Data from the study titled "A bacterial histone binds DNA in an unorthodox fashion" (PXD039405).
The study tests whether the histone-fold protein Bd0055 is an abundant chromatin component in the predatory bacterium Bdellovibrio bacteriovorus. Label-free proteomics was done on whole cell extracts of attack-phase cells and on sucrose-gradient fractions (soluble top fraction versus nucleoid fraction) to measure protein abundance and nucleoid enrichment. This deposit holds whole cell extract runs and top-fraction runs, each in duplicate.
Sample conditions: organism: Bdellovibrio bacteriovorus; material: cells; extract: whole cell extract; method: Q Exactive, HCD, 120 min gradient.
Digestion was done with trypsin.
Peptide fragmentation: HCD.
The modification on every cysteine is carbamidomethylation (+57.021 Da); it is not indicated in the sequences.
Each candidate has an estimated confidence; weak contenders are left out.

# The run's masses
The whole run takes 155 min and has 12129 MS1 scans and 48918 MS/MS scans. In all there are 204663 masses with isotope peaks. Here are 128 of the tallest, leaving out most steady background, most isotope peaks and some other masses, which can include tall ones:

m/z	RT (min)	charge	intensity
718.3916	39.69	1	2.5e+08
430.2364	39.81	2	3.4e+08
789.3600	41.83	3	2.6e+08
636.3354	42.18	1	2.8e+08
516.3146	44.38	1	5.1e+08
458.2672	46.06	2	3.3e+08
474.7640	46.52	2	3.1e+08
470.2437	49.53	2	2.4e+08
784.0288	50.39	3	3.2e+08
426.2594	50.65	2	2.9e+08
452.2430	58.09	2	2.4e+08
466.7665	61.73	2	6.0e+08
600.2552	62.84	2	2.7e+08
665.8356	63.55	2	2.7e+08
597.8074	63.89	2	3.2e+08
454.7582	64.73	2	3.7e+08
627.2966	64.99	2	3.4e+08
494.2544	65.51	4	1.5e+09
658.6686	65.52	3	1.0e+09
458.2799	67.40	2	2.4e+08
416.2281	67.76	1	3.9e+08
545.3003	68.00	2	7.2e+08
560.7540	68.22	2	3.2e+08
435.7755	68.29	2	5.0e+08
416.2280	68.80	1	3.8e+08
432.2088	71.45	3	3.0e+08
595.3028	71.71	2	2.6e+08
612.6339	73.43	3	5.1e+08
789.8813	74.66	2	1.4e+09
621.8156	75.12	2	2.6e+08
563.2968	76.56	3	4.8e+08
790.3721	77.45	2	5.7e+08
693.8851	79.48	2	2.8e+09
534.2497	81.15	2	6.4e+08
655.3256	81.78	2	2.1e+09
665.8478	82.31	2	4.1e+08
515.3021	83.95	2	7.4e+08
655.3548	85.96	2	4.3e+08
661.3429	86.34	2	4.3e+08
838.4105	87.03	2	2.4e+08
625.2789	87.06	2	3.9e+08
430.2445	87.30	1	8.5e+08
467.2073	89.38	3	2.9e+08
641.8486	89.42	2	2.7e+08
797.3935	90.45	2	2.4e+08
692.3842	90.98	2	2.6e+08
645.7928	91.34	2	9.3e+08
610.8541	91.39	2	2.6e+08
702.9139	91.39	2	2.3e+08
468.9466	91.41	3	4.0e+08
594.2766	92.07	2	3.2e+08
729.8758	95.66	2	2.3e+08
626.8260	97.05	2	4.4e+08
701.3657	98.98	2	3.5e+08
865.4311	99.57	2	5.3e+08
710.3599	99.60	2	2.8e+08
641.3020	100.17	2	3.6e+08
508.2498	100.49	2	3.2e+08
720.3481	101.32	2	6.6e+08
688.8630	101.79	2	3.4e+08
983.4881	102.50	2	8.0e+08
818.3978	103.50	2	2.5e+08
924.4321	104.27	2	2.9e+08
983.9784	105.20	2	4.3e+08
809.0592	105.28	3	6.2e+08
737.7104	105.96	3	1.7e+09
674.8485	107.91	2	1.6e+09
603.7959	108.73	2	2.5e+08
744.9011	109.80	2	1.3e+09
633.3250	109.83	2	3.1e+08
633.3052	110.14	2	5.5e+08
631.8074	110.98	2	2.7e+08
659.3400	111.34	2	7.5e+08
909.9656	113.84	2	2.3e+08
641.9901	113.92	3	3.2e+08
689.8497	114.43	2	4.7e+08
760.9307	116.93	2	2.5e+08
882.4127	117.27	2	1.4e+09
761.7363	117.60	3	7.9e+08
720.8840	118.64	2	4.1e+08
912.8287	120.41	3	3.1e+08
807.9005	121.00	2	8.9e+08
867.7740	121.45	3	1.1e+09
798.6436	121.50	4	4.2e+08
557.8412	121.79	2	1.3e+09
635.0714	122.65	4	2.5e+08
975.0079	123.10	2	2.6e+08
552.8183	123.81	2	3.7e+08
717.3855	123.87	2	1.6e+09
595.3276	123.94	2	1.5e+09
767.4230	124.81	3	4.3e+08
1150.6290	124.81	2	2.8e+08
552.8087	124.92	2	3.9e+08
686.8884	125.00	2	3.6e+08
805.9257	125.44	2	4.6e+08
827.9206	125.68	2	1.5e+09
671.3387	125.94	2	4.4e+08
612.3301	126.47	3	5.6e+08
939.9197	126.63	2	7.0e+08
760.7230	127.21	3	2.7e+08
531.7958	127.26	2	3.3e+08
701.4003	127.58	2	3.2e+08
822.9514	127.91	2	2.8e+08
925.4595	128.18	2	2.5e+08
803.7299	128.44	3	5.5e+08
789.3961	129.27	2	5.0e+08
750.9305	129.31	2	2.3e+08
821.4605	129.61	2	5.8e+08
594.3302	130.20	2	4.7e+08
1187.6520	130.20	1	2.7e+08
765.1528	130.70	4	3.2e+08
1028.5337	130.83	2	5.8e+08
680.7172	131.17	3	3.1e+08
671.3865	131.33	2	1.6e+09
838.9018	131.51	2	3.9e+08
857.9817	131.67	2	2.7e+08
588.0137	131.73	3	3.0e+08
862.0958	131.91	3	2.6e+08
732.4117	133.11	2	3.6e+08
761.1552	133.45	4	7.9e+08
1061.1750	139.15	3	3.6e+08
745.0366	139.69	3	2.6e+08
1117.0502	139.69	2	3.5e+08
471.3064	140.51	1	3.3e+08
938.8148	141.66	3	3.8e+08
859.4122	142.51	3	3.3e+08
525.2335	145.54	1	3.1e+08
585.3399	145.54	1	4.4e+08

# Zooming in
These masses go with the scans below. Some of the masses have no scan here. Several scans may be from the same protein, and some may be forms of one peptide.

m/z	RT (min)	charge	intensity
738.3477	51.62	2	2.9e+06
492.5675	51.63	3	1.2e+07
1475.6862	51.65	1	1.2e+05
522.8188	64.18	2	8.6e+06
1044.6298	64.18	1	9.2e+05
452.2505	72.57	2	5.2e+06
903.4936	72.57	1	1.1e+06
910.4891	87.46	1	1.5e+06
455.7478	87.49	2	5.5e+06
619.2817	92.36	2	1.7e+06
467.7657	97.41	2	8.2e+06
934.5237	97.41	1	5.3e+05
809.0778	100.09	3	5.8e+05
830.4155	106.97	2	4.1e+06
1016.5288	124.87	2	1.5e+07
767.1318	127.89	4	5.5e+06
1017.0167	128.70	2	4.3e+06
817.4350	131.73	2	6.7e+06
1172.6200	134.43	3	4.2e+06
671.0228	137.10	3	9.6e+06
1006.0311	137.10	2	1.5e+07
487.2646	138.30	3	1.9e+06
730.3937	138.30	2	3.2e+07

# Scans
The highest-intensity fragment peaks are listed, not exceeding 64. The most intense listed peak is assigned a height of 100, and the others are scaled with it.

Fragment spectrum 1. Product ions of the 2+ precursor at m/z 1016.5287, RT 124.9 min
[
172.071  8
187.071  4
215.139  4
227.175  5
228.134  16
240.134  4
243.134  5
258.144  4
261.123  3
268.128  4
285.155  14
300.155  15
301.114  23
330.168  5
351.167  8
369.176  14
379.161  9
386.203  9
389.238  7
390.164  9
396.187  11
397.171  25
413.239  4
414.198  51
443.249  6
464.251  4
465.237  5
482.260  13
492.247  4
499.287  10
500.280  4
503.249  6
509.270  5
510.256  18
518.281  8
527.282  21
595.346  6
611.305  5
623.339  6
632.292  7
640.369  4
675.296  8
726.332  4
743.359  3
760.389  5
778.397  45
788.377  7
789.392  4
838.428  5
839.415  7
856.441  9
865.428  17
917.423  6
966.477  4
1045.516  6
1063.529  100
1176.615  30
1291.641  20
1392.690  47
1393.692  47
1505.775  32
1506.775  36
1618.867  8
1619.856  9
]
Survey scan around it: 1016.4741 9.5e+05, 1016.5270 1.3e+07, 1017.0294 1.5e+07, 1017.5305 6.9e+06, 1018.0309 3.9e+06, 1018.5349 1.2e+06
What it could be:
1) LNGEIITDLPTSPYELEK (0.98)
From: Adenylosuccinate synthetase (purA, Q6MN06)
Peak assignments: 172.07 -> internal NG; 187.07 -> internal GE; 215.14 -> internal IT; 227.18 -> internal II; 228.13 -> b2; 243.13 -> internal EI; 258.14 -> y2-H2O; 261.12 -> internal PY; 268.13 -> b3-NH3; 285.16 -> b3; 300.16 -> internal GEI; 301.11 -> internal NGE; 330.17 -> internal ITD; 386.20 -> a4; 389.24 -> y3; 390.16 -> internal PYE; 396.19 -> b4-H2O; 397.17 -> b4-NH3; 413.24 -> internal GEII; 414.20 -> b4; 443.25 -> internal IITD; 499.29 -> a5; 503.25 -> internal PYEL; 509.27 -> b5-H2O; 510.26 -> b5-NH3; 518.28 -> y4; 527.28 -> b5; 623.34 -> b6-NH3; 632.29 -> internal PYELE; 640.37 -> b6; 675.30 -> internal PTSPYE; 760.39 -> y6-H2O; 778.40 -> y6; 838.43 -> b8-H2O; 839.42 -> b8-NH3; 856.44 -> b8; 865.43 -> y7; 966.48 -> y8; 1045.52 -> y9-H2O; 1063.53 -> y9; 1176.62 -> y10; 1291.64 -> y11; 1392.69 -> y12; 1393.69 -> y12 M+1; 1505.78 -> y13; 1506.78 -> y13 M+1; 1618.87 -> y14

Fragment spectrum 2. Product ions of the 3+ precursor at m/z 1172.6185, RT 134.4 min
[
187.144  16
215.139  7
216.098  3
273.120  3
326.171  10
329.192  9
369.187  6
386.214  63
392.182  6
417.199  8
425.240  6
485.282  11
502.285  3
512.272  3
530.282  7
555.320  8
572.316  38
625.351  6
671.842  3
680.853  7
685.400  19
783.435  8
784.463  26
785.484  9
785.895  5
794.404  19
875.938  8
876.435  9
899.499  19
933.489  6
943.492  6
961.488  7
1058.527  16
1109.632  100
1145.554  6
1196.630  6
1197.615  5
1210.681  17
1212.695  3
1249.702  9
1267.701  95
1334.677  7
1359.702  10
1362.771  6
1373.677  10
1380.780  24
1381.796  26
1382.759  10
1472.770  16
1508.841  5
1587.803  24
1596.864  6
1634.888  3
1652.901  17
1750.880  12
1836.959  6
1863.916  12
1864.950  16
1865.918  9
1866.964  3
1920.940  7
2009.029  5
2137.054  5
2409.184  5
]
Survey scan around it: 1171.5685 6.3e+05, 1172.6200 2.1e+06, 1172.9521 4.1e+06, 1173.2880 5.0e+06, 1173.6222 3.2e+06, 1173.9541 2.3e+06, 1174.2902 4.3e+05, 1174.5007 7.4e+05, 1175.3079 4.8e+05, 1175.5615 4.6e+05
What it could be:
1) TLSDLPRPTTNYIDYLGSQLGTPIDVISVGPGR (0.99)
From: Adenylosuccinate synthetase (purA, Q6MN06)
Peak assignments: 187.14 -> a2; 215.14 -> b2; 216.10 -> internal TN; 273.12 -> internal GSQ; 326.17 -> internal DLP; 329.19 -> y3; 369.19 -> y4-NH3; 386.21 -> y4; 392.18 -> internal YID; 417.20 -> b4; 425.24 -> internal PIDV; 485.28 -> y5; 502.29 -> a5; 512.27 -> b5-H2O; 530.28 -> b5; 555.32 -> y11(2+); 572.32 -> y6; 625.35 -> y13-H2O(2+); 671.84 -> b12-NH3(2+); 685.40 -> y7; 783.44 -> b7; 784.46 -> y8; 785.90 -> b14-NH3(2+); 794.40 -> b14(2+); 875.94 -> b15(2+); 876.44 -> b15(2+) M+1; 899.50 -> y9; 1109.63 -> y11; 1196.63 -> b11; 1210.68 -> y12; 1249.70 -> y13-H2O; 1267.70 -> y13; 1359.70 -> b12; 1362.77 -> y14-H2O; 1380.78 -> y14; 1381.80 -> y14 M+1; 1472.77 -> b13; 1508.84 -> y15; 1587.80 -> b14; 1634.89 -> y17-H2O; 1652.90 -> y17; 1750.88 -> b15

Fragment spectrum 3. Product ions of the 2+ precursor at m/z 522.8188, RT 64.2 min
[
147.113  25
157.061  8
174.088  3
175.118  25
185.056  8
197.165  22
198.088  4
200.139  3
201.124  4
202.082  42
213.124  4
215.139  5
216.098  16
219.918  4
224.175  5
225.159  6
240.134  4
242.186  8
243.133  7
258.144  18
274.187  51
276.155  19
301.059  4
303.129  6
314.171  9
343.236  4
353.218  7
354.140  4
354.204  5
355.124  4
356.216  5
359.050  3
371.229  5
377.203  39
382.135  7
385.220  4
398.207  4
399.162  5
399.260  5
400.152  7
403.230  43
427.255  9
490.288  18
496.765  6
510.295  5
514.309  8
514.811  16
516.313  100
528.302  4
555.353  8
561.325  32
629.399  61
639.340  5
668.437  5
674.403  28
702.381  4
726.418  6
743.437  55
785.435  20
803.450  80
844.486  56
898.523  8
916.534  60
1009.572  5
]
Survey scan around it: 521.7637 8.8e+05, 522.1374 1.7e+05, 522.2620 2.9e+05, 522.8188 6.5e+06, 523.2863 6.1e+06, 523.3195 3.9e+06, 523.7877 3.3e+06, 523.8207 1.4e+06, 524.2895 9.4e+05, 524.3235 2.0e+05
What it could be:
1) KLELALTEK (0.99)
From: Adenylosuccinate synthetase (purA, Q6MN06)
Peak assignments: 147.11 -> y1; 224.18 -> b2-H2O; 225.16 -> b2-NH3; 242.19 -> b2; 258.14 -> y2-H2O; 276.16 -> y2; 314.17 -> internal ELA; 343.24 -> a3; 353.22 -> b3-H2O; 354.20 -> b3-NH3; 356.22 -> internal LEL; 371.23 -> b3; 377.20 -> y3; 399.26 -> internal LALT; 427.26 -> internal LELA; 490.29 -> y4; 514.31 -> p-NH3(2+); 555.35 -> b5; 561.33 -> y5; 668.44 -> b6; 674.40 -> y6; 785.44 -> y7-H2O; 803.45 -> y7; 898.52 -> b8; 916.53 -> y8
Further peaks fit a co-eluting peptide: SNTNIIEVR (2+), giving 175.12 -> y1; 202.08 -> b2; 274.19 -> y2; 303.13 -> b3; 403.23 -> y3; 516.31 -> y4; 629.40 -> y5; 743.44 -> y6; 844.49 -> y7

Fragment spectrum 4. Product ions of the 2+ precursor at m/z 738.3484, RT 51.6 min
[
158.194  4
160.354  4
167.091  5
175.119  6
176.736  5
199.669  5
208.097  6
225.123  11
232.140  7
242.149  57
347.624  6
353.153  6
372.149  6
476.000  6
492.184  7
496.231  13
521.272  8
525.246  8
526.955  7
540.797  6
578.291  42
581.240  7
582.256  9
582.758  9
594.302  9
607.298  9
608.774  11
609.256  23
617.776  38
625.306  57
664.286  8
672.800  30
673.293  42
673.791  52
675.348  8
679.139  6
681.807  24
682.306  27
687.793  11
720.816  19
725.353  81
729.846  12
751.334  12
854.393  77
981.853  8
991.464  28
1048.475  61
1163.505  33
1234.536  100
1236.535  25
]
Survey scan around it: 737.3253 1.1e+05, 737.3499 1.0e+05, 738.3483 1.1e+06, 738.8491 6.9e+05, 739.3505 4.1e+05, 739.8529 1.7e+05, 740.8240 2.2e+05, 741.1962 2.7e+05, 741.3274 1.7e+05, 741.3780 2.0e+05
What it could be:
1) IQADGHEFGSTTGR (0.99)
From: Adenylosuccinate synthetase (purA, Q6MN06)
Peak assignments: 175.12 -> y1; 225.12 -> b2-NH3; 232.14 -> y2; 242.15 -> b2; 372.15 -> internal QADG; 496.23 -> y9(2+); 521.27 -> y5; 578.29 -> y6; 582.26 -> y11(2+); 582.76 -> y11(2+) M+1; 608.77 -> y12-H2O(2+); 609.26 -> y12-NH3(2+); 617.78 -> y12(2+); 672.80 -> y13-H2O(2+); 673.29 -> y13-NH3(2+); 673.79 -> y13-NH3(2+) M+1; 681.81 -> y13(2+); 682.31 -> y13(2+) M+1; 725.35 -> y7; 751.33 -> b7; 854.39 -> y8; 991.46 -> y9; 1048.48 -> y10; 1163.51 -> y11; 1234.54 -> y12

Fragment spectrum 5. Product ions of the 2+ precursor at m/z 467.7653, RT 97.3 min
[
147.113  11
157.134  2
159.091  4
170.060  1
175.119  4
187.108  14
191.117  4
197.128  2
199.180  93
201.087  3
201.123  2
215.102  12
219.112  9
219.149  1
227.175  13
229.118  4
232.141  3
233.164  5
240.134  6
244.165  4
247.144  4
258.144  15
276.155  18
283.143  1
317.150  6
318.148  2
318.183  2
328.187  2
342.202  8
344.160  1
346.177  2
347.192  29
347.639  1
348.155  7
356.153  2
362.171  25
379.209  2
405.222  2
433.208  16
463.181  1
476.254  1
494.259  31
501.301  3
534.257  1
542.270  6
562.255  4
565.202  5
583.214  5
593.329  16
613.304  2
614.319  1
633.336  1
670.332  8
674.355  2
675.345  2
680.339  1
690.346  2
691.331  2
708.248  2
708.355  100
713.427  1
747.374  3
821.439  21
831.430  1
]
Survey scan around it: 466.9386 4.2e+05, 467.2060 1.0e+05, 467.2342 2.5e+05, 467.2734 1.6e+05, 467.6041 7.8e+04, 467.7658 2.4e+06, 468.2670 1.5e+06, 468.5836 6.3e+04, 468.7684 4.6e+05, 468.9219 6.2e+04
What it could be:
1) LIDVFAEK (0.99)
From: Adenylosuccinate synthetase (purA, Q6MN06)
Peak assignments: 147.11 -> y1; 187.11 -> internal DV-CO; 191.12 -> internal FA-CO; 199.18 -> a2; 201.09 -> internal AE; 201.12 -> internal ID-CO; 215.10 -> internal DV; 219.11 -> internal FA; 219.15 -> internal VF-CO; 227.18 -> b2; 229.12 -> internal ID; 247.14 -> internal VF; 258.14 -> y2-H2O; 276.16 -> y2; 318.18 -> internal VFA; 328.19 -> internal IDV; 342.20 -> b3; 347.19 -> y3; 348.16 -> internal FAE; 362.17 -> internal DVF; 433.21 -> internal DVFA; 476.25 -> y4-H2O; 494.26 -> y4; 593.33 -> y5; 690.35 -> y6-H2O; 691.33 -> y6-NH3; 708.36 -> y6; 821.44 -> y7

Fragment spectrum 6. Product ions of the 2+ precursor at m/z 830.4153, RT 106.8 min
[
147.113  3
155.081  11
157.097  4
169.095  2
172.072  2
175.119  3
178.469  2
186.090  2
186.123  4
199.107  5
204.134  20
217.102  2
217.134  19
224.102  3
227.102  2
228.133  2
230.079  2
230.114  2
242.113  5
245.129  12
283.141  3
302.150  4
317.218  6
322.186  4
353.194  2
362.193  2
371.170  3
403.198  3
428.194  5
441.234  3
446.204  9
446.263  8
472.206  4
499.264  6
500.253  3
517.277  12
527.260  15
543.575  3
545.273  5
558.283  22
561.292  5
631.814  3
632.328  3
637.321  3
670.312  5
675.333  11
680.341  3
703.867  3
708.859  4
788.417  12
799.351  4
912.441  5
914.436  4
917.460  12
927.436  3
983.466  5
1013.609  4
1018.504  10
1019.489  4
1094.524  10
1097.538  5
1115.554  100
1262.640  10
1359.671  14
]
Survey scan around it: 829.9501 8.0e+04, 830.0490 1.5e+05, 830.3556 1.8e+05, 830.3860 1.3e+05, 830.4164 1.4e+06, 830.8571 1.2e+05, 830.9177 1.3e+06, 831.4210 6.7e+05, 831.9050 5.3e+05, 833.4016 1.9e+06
What it could be:
1) VGSGPFPTELNDEIGK (0.99)
From: Adenylosuccinate synthetase (purA, Q6MN06)
Peak assignments: 147.11 -> y1; 155.08 -> internal GP; 157.10 -> b2; 186.12 -> y2-H2O; 199.11 -> internal PT; 204.13 -> y2; 217.13 -> internal PF-CO; 224.10 -> internal SGP-H2O; 228.13 -> internal LN; 230.08 -> internal ND; 242.11 -> internal SGP; 245.13 -> internal PF; 283.14 -> b4-H2O; 302.15 -> internal GPF; 317.22 -> y3; 441.23 -> internal PTEL; 446.26 -> y4; 472.21 -> internal ELND; 517.28 -> a6; 527.26 -> b6-H2O; 545.27 -> b6; 558.28 -> y10(2+); 561.29 -> y5; 631.81 -> y11(2+); 675.33 -> y6; 680.34 -> y12(2+); 708.86 -> y13(2+); 788.42 -> y7; 917.46 -> y8; 1018.50 -> y9; 1097.54 -> y10-H2O; 1115.55 -> y10; 1262.64 -> y11; 1359.67 -> y12

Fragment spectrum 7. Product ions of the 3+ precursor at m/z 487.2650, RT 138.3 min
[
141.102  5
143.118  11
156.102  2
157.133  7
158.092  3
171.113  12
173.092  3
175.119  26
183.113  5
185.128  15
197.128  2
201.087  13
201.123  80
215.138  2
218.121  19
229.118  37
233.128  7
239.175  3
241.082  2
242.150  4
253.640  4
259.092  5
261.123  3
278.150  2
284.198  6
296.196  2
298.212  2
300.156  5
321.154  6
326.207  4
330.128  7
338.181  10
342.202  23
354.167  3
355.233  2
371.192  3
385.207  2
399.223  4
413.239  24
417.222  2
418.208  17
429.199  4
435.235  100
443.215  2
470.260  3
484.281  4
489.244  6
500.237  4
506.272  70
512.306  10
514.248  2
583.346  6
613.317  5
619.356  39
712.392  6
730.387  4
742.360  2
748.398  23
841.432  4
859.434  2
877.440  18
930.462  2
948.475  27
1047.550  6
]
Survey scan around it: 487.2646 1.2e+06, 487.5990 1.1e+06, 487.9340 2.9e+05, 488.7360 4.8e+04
What it could be:
1) DLLAVAEELAPYR (0.99)
From: Adenylosuccinate synthetase (purA, Q6MN06)
Peak assignments: 143.12 -> internal AV-CO; 157.13 -> internal LA-CO; 158.09 -> y1-NH3; 171.11 -> internal AV; 173.09 -> internal AE-CO; 175.12 -> y1; 185.13 -> internal LA; 201.09 -> internal AE; 201.12 -> a2; 218.12 -> y3(2+); 229.12 -> b2; 233.13 -> internal PY-CO; 241.08 -> internal EE-H2O; 242.15 -> internal AVA; 253.64 -> y4(2+); 259.09 -> internal EE; 261.12 -> internal PY; 284.20 -> internal LAV; 298.21 -> internal LLA; 300.16 -> internal VAE; 321.15 -> y2-NH3; 330.13 -> internal AEE; 338.18 -> y2; 342.20 -> b3; 355.23 -> internal LAVA; 371.19 -> internal AVAE; 413.24 -> b4; 417.22 -> y3-H2O; 418.21 -> y3-NH3; 429.20 -> internal VAEE; 435.24 -> y3; 443.22 -> internal AEEL; 489.24 -> y4-NH3; 506.27 -> y4; 512.31 -> b5; 583.35 -> b6; 619.36 -> y5; 712.39 -> b7; 730.39 -> y6-H2O; 748.40 -> y6; 841.43 -> b8; 859.43 -> y7-H2O; 877.44 -> y7; 930.46 -> y8-H2O; 948.48 -> y8; 1047.55 -> y9

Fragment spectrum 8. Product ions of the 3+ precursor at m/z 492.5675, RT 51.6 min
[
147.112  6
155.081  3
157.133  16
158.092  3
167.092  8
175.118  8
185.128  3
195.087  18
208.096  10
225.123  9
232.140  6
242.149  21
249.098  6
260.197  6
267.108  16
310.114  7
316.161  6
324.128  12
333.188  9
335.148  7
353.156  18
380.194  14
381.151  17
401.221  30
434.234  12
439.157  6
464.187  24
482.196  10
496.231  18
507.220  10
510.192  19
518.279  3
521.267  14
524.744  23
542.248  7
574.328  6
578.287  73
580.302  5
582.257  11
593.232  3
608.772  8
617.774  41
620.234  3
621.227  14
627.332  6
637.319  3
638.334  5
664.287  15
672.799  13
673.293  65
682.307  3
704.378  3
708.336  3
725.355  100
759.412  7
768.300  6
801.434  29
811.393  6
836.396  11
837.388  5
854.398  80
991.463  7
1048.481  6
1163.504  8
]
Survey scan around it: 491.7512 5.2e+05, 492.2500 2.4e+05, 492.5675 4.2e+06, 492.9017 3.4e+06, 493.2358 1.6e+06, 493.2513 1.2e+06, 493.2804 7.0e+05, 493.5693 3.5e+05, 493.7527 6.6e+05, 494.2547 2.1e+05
The same neutral mass as scan 4, in a different charge state and at about the same time. Shared peaks include scan 4's y7, y8, y9, y9(2+), y10, y11, y11(2+) and y12(2+).
What it could be:
1) IQADGHEFGSTTGR (0.99)
From: Adenylosuccinate synthetase (purA, Q6MN06)
Peak assignments: 158.09 -> y1-NH3; 167.09 -> internal GH-CO; 175.12 -> y1; 195.09 -> internal GH; 225.12 -> b2-NH3; 232.14 -> y2; 242.15 -> b2; 249.10 -> internal HE-H2O; 267.11 -> internal HE; 310.11 -> internal DGH; 316.16 -> y3-NH3; 324.13 -> internal GHE; 333.19 -> y3; 381.15 -> internal ADGH; 434.23 -> y4; 439.16 -> internal DGHE; 496.23 -> y9(2+); 521.27 -> y5; 524.74 -> y10(2+); 578.29 -> y6; 582.26 -> y11(2+); 608.77 -> y12-H2O(2+); 617.77 -> y12(2+); 672.80 -> y13-H2O(2+); 673.29 -> y13-NH3(2+); 708.34 -> y7-NH3; 725.36 -> y7; 854.40 -> y8; 991.46 -> y9; 1048.48 -> y10; 1163.50 -> y11

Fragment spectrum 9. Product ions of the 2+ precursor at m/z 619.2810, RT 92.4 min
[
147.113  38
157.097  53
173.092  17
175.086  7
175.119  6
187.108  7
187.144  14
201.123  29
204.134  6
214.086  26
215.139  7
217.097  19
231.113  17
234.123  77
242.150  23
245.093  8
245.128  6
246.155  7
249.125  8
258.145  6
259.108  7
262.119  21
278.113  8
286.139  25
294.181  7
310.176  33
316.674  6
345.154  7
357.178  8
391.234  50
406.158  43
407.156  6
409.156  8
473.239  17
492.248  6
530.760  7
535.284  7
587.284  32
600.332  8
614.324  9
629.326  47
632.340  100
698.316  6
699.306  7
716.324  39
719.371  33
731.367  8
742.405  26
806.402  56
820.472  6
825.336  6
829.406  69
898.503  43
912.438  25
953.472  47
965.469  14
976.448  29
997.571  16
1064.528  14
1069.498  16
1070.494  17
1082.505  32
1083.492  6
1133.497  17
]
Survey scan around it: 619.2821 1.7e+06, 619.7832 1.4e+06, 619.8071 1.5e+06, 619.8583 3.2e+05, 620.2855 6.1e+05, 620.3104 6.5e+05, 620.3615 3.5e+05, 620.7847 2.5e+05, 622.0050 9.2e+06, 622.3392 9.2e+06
What it could be:
1) NFM(+15.99)LENYYK (0.99)
From: Adenylosuccinate synthetase (purA, Q6MN06)
Peak assignments: 147.11 -> y1; 234.12 -> a2; 245.09 -> b2-NH3; 262.12 -> b2; 310.18 -> y2; 345.15 -> b3-CH4SO; 357.18 -> internal LEN; 407.16 -> internal ENY; 409.16 -> b3; 473.24 -> y3; 587.28 -> y4; 698.32 -> y5-H2O; 699.31 -> y5-NH3; 716.32 -> y5; 829.41 -> y6; 976.45 -> y7
Further peaks fit a co-eluting peptide: GVEFSSPGSPFK (2+), giving 157.10 -> b2; 286.14 -> b3; 294.18 -> y2; 391.23 -> y3; 535.28 -> y5; 632.34 -> y6; 719.37 -> y7; 806.40 -> y8; 953.47 -> y9

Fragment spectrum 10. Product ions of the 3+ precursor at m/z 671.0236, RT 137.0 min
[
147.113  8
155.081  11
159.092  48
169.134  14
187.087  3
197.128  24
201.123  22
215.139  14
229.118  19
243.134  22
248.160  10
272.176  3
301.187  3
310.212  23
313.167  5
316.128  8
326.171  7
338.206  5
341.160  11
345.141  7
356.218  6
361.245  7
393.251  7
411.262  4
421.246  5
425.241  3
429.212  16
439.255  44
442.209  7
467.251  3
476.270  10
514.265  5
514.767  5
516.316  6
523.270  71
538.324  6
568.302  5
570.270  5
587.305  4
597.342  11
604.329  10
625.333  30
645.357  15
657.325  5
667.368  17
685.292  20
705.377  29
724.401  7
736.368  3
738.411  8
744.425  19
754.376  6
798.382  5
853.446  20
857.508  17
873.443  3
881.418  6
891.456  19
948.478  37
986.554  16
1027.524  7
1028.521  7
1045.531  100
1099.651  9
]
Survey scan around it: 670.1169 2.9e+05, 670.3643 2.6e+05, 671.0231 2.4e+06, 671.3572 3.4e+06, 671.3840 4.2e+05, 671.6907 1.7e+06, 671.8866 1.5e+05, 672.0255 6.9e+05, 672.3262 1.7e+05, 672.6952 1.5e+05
What it could be:
1) VEPVIEWIPGWTQDLTK (0.99)
From: Adenylosuccinate synthetase (purA, Q6MN06)
Peak assignments: 147.11 -> y1; 155.08 -> internal PG; 159.09 -> imm(W); 169.13 -> internal PV-CO; 197.13 -> internal PV; 201.12 -> a2; 215.14 -> internal LT; 229.12 -> b2; 248.16 -> y2; 310.21 -> internal PVI; 316.13 -> internal EW; 326.17 -> b3; 341.16 -> internal PGW; 345.14 -> internal TQD; 361.25 -> y3; 425.24 -> b4; 429.21 -> internal IEW; 439.26 -> internal EPVI; 442.21 -> internal PGWT; 476.27 -> y4; 514.27 -> y9-H2O(2+); 514.77 -> y9-H2O(2+) M+1; 523.27 -> y9(2+); 538.32 -> b5; 570.27 -> internal PGWTQ; 587.31 -> y5-NH3; 604.33 -> y5; 625.33 -> internal PVIEW; 667.37 -> b6; 685.29 -> internal PGWTQD; 705.38 -> y6; 853.45 -> b7; 873.44 -> y7-H2O; 891.46 -> y7; 948.48 -> y8; 1027.52 -> y9-H2O; 1028.52 -> y9-H2O M+1; 1045.53 -> y9
Further peaks fit a co-eluting peptide: ELLELVELEVR (2+), giving 243.13 -> b2; 356.22 -> b3; 516.32 -> y4; 645.36 -> y5; 744.43 -> y6; 857.51 -> y7; 986.55 -> y8

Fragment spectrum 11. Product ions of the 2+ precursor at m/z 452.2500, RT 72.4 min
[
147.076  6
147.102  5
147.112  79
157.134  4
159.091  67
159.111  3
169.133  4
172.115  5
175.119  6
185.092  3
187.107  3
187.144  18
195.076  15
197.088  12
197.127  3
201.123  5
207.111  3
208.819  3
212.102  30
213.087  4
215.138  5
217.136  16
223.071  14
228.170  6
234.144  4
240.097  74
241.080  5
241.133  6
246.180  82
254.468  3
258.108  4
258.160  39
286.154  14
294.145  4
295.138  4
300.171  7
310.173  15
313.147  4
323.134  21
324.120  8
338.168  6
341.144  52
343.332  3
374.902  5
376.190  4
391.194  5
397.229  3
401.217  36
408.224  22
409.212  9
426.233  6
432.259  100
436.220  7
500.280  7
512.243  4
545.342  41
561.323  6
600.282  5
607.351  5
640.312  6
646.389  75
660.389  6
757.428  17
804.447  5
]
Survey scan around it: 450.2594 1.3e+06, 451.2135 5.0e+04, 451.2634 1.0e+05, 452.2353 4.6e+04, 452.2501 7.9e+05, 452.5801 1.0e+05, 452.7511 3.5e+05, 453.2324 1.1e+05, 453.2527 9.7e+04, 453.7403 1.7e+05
What it could be:
1) EQTLWVK (0.99)
From: Adenylosuccinate synthetase (purA, Q6MN06)
Peak assignments: 147.11 -> y1; 159.09 -> imm(W); 187.14 -> internal TL-CO; 197.13 -> internal TL-H2O; 215.14 -> internal TL; 228.17 -> y2-H2O; 240.10 -> b2-H2O; 241.08 -> b2-NH3; 246.18 -> y2; 258.11 -> b2; 258.16 -> internal WV-CO; 286.15 -> internal WV; 300.17 -> internal LW; 341.14 -> b3-H2O; 401.22 -> internal TLW; 432.26 -> y3; 545.34 -> y4; 640.31 -> b5-H2O; 646.39 -> y5; 757.43 -> y6-NH3

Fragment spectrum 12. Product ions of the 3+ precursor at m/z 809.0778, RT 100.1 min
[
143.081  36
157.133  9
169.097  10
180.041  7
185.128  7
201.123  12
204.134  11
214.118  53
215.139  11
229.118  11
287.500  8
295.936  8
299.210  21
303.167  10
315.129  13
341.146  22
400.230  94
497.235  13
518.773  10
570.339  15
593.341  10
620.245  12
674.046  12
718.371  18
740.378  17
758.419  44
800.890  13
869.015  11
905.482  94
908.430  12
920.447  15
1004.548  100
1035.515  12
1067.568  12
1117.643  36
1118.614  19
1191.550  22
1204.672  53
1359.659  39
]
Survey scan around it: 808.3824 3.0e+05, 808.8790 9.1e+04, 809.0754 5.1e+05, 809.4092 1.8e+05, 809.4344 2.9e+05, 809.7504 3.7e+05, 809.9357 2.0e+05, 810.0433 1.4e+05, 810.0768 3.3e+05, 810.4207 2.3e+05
What it could be: unidentified
Some peaks fit a peptide that may have been co-isolated: VEGQSIVFSTAVPAGR (2+), giving 229.12 -> b2; 400.23 -> y4; 570.34 -> y6; 758.42 -> y8; 905.48 -> y9; 1004.55 -> y10; 1117.64 -> y11; 1204.67 -> y12

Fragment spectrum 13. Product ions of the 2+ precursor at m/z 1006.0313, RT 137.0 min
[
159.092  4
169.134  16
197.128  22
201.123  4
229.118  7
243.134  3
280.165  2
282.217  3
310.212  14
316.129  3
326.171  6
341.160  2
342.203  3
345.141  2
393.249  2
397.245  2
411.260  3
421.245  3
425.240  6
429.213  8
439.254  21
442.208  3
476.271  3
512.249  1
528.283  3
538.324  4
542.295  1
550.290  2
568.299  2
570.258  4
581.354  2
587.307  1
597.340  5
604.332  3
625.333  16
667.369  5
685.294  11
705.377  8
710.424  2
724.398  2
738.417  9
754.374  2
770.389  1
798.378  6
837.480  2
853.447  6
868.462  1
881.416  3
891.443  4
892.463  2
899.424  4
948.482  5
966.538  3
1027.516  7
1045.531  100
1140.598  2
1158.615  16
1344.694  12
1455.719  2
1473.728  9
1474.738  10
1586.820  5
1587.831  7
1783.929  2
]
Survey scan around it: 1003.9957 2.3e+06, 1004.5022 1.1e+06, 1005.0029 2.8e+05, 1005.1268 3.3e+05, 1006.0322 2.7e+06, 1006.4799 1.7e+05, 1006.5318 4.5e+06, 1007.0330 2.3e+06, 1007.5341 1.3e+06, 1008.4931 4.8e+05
Same neutral mass as scan 10, at another charge and at about the same time. The peaks in common include scan 10's b5, b6, b7, y4, y5, y6, y8 and y9.
What it could be:
1) VEPVIEWIPGWTQDLTK (0.99)
From: Adenylosuccinate synthetase (purA, Q6MN06)
Peak assignments: 159.09 -> imm(W); 169.13 -> internal PV-CO; 197.13 -> internal PV; 201.12 -> a2; 229.12 -> b2; 243.13 -> internal IE; 310.21 -> internal PVI; 316.13 -> internal EW; 326.17 -> b3; 341.16 -> internal PGW; 342.20 -> internal VIE; 345.14 -> internal TQD; 397.25 -> a4; 425.24 -> b4; 429.21 -> internal IEW; 439.25 -> internal EPVI; 442.21 -> internal PGWT; 476.27 -> y4; 528.28 -> internal VIEW; 538.32 -> b5; 542.30 -> internal IEWI; 587.31 -> y5-NH3; 604.33 -> y5; 625.33 -> internal PVIEW; 667.37 -> b6; 685.29 -> internal PGWTQD; 705.38 -> y6; 738.42 -> internal PVIEWI; 853.45 -> b7; 948.48 -> y8; 966.54 -> b8; 1027.52 -> y9-H2O; 1045.53 -> y9; 1140.60 -> y10-H2O; 1158.62 -> y10; 1344.69 -> y11; 1455.72 -> y12-H2O; 1473.73 -> y12; 1474.74 -> y12 M+1; 1586.82 -> y13; 1587.83 -> y13 M+1

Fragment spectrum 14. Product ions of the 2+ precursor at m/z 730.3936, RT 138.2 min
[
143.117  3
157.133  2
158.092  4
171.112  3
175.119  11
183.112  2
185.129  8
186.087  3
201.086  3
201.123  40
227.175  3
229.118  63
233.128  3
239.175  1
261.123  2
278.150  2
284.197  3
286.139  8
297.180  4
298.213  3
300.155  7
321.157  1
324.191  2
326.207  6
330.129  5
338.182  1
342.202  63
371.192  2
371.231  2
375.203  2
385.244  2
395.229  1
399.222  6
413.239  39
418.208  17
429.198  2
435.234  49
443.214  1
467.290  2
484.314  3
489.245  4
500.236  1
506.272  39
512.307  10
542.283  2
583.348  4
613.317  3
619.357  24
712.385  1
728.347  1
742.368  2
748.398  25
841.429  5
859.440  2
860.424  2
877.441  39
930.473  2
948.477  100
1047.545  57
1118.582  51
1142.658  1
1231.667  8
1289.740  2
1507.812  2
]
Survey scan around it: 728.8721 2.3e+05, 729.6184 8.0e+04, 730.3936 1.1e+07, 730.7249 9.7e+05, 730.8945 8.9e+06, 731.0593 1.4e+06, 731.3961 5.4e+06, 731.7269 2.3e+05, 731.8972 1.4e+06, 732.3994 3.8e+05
Same neutral mass as scan 7, in a different charge state and at about the same time. The peaks in common include scan 7's y2, y3, y4, y5, y6, y7, y8 and y9.
What it could be:
1) DLLAVAEELAPYR (0.99)
From: Adenylosuccinate synthetase (purA, Q6MN06)
Peak assignments: 143.12 -> internal AV-CO; 157.13 -> internal LA-CO; 158.09 -> y1-NH3; 171.11 -> internal AV; 175.12 -> y1; 185.13 -> internal LA; 201.09 -> internal AE; 201.12 -> a2; 227.18 -> internal LL; 229.12 -> b2; 233.13 -> internal PY-CO; 261.12 -> internal PY; 284.20 -> internal LAV; 298.21 -> internal LLA; 300.16 -> internal VAE; 321.16 -> y2-NH3; 324.19 -> b3-H2O; 330.13 -> internal AEE; 338.18 -> y2; 342.20 -> b3; 371.19 -> internal AVAE; 385.24 -> a4; 395.23 -> b4-H2O; 413.24 -> b4; 418.21 -> y3-NH3; 429.20 -> internal VAEE; 435.23 -> y3; 443.21 -> internal AEEL; 484.31 -> a5; 489.25 -> y4-NH3; 506.27 -> y4; 512.31 -> b5; 583.35 -> b6; 619.36 -> y5; 712.39 -> b7; 748.40 -> y6; 841.43 -> b8; 877.44 -> y7; 930.47 -> y8-H2O; 948.48 -> y8; 1047.55 -> y9; 1118.58 -> y10; 1231.67 -> y11

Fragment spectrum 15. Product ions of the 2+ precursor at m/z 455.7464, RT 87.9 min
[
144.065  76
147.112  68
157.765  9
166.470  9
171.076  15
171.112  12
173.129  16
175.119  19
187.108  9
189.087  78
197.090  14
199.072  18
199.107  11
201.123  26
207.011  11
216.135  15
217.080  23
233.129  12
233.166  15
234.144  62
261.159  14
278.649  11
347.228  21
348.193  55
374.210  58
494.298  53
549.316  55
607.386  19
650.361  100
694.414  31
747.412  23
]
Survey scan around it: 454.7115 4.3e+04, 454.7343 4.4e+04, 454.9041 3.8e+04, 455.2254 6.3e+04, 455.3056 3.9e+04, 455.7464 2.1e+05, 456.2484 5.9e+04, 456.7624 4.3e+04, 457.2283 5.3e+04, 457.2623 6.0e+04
What it could be:
1) DTSLFISK (0.99)
From: Adenylosuccinate synthetase (purA, Q6MN06)
Peak assignments: 147.11 -> y1; 173.13 -> internal SL-CO; 189.09 -> a2; 199.07 -> b2-H2O; 201.12 -> internal SL; 216.14 -> y2-H2O; 217.08 -> b2; 233.17 -> internal LF-CO; 234.14 -> y2; 261.16 -> internal LF; 347.23 -> y3; 348.19 -> internal SLF; 494.30 -> y4; 607.39 -> y5; 694.41 -> y6

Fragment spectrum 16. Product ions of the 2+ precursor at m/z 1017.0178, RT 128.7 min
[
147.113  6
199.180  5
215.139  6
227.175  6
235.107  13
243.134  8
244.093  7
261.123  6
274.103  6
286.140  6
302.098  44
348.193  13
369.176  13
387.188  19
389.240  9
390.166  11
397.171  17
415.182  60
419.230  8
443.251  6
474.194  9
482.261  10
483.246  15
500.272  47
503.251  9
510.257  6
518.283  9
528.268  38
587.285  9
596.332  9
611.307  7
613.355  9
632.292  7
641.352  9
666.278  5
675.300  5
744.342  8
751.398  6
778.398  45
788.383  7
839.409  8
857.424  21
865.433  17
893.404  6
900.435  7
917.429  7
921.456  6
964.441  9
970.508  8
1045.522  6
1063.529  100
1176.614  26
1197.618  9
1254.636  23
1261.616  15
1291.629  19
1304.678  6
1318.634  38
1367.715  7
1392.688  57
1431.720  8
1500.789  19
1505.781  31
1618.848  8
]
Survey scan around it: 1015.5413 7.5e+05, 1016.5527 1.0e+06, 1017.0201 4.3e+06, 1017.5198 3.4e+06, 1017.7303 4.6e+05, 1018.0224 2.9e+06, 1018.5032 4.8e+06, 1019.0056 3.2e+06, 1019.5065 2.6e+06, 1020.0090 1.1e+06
Against scan 1, this peptide measures about 0.98 Da heavier. The peaks in common include that scan's y4, y6, y7, y9, y10, y12, y13 and y14. Moved by the same mass: scan 1's b3 to 286.14, b4 to 415.18, b5 to 528.27, b6 to 641.35, b8 to 857.42.
What it could be:
1) LN(+0.98)GEIITDLPTSPYELEK (0.98)
From: Adenylosuccinate synthetase (purA, Q6MN06)
Peak assignments: 147.11 -> y1; 199.18 -> internal II-CO; 215.14 -> internal IT; 227.18 -> internal II; 243.13 -> internal EI; 261.12 -> internal PY; 286.14 -> b3; 302.10 -> internal N(+0.98)GE; 387.19 -> a4; 389.24 -> y3; 390.17 -> internal PYE; 397.17 -> b4-H2O; 415.18 -> b4; 443.25 -> internal IITD; 500.27 -> y4-H2O; 503.25 -> internal PYEL; 510.26 -> b5-H2O; 518.28 -> y4; 528.27 -> b5; 613.36 -> a6; 632.29 -> internal PYELE; 641.35 -> b6; 675.30 -> internal PTSPYE; 778.40 -> y6; 839.41 -> b8-H2O; 857.42 -> b8; 865.43 -> y7; 970.51 -> b9; 1045.52 -> y9-H2O; 1063.53 -> y9; 1176.61 -> y10; 1392.69 -> y12; 1505.78 -> y13; 1618.85 -> y14

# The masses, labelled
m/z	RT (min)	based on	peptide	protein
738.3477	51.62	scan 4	IQADGHEFGSTTGR	purA
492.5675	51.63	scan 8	IQADGHEFGSTTGR	purA
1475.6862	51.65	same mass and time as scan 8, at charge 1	IQADGHEFGSTTGR	purA
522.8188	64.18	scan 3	KLELALTEK	purA
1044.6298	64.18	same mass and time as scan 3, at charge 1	KLELALTEK	purA
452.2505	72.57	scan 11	EQTLWVK	purA
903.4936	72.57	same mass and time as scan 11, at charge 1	EQTLWVK	purA
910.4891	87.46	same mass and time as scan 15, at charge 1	DTSLFISK	purA
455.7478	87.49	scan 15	DTSLFISK	purA
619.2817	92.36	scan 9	NFM(+15.99)LENYYK	purA
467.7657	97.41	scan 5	LIDVFAEK	purA
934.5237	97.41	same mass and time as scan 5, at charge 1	LIDVFAEK	purA
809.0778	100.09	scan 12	unassigned	-
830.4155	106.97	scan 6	VGSGPFPTELNDEIGK	purA
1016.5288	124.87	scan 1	LNGEIITDLPTSPYELEK	purA
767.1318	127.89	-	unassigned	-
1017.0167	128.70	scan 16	LN(+0.98)GEIITDLPTSPYELEK	purA
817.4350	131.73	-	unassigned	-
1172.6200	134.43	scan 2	TLSDLPRPTTNYIDYLGSQLGTPIDVISVGPGR	purA
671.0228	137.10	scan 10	VEPVIEWIPGWTQDLTK	purA
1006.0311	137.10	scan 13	VEPVIEWIPGWTQDLTK	purA
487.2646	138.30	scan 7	DLLAVAEELAPYR	purA
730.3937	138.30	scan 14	DLLAVAEELAPYR	purA

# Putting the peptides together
- Scans 1, 2, 3, 4, 5, 6, 7, 8, 9, 10, 11, 13, 14, 15 and 16: 11 peptides of Adenylosuccinate synthetase (purA, Q6MN06). These scans cover residues 19-26, 161-178, 190-202, 205-212, 275-290, 292-305, 351-385 and 388-427 of its 432 residues.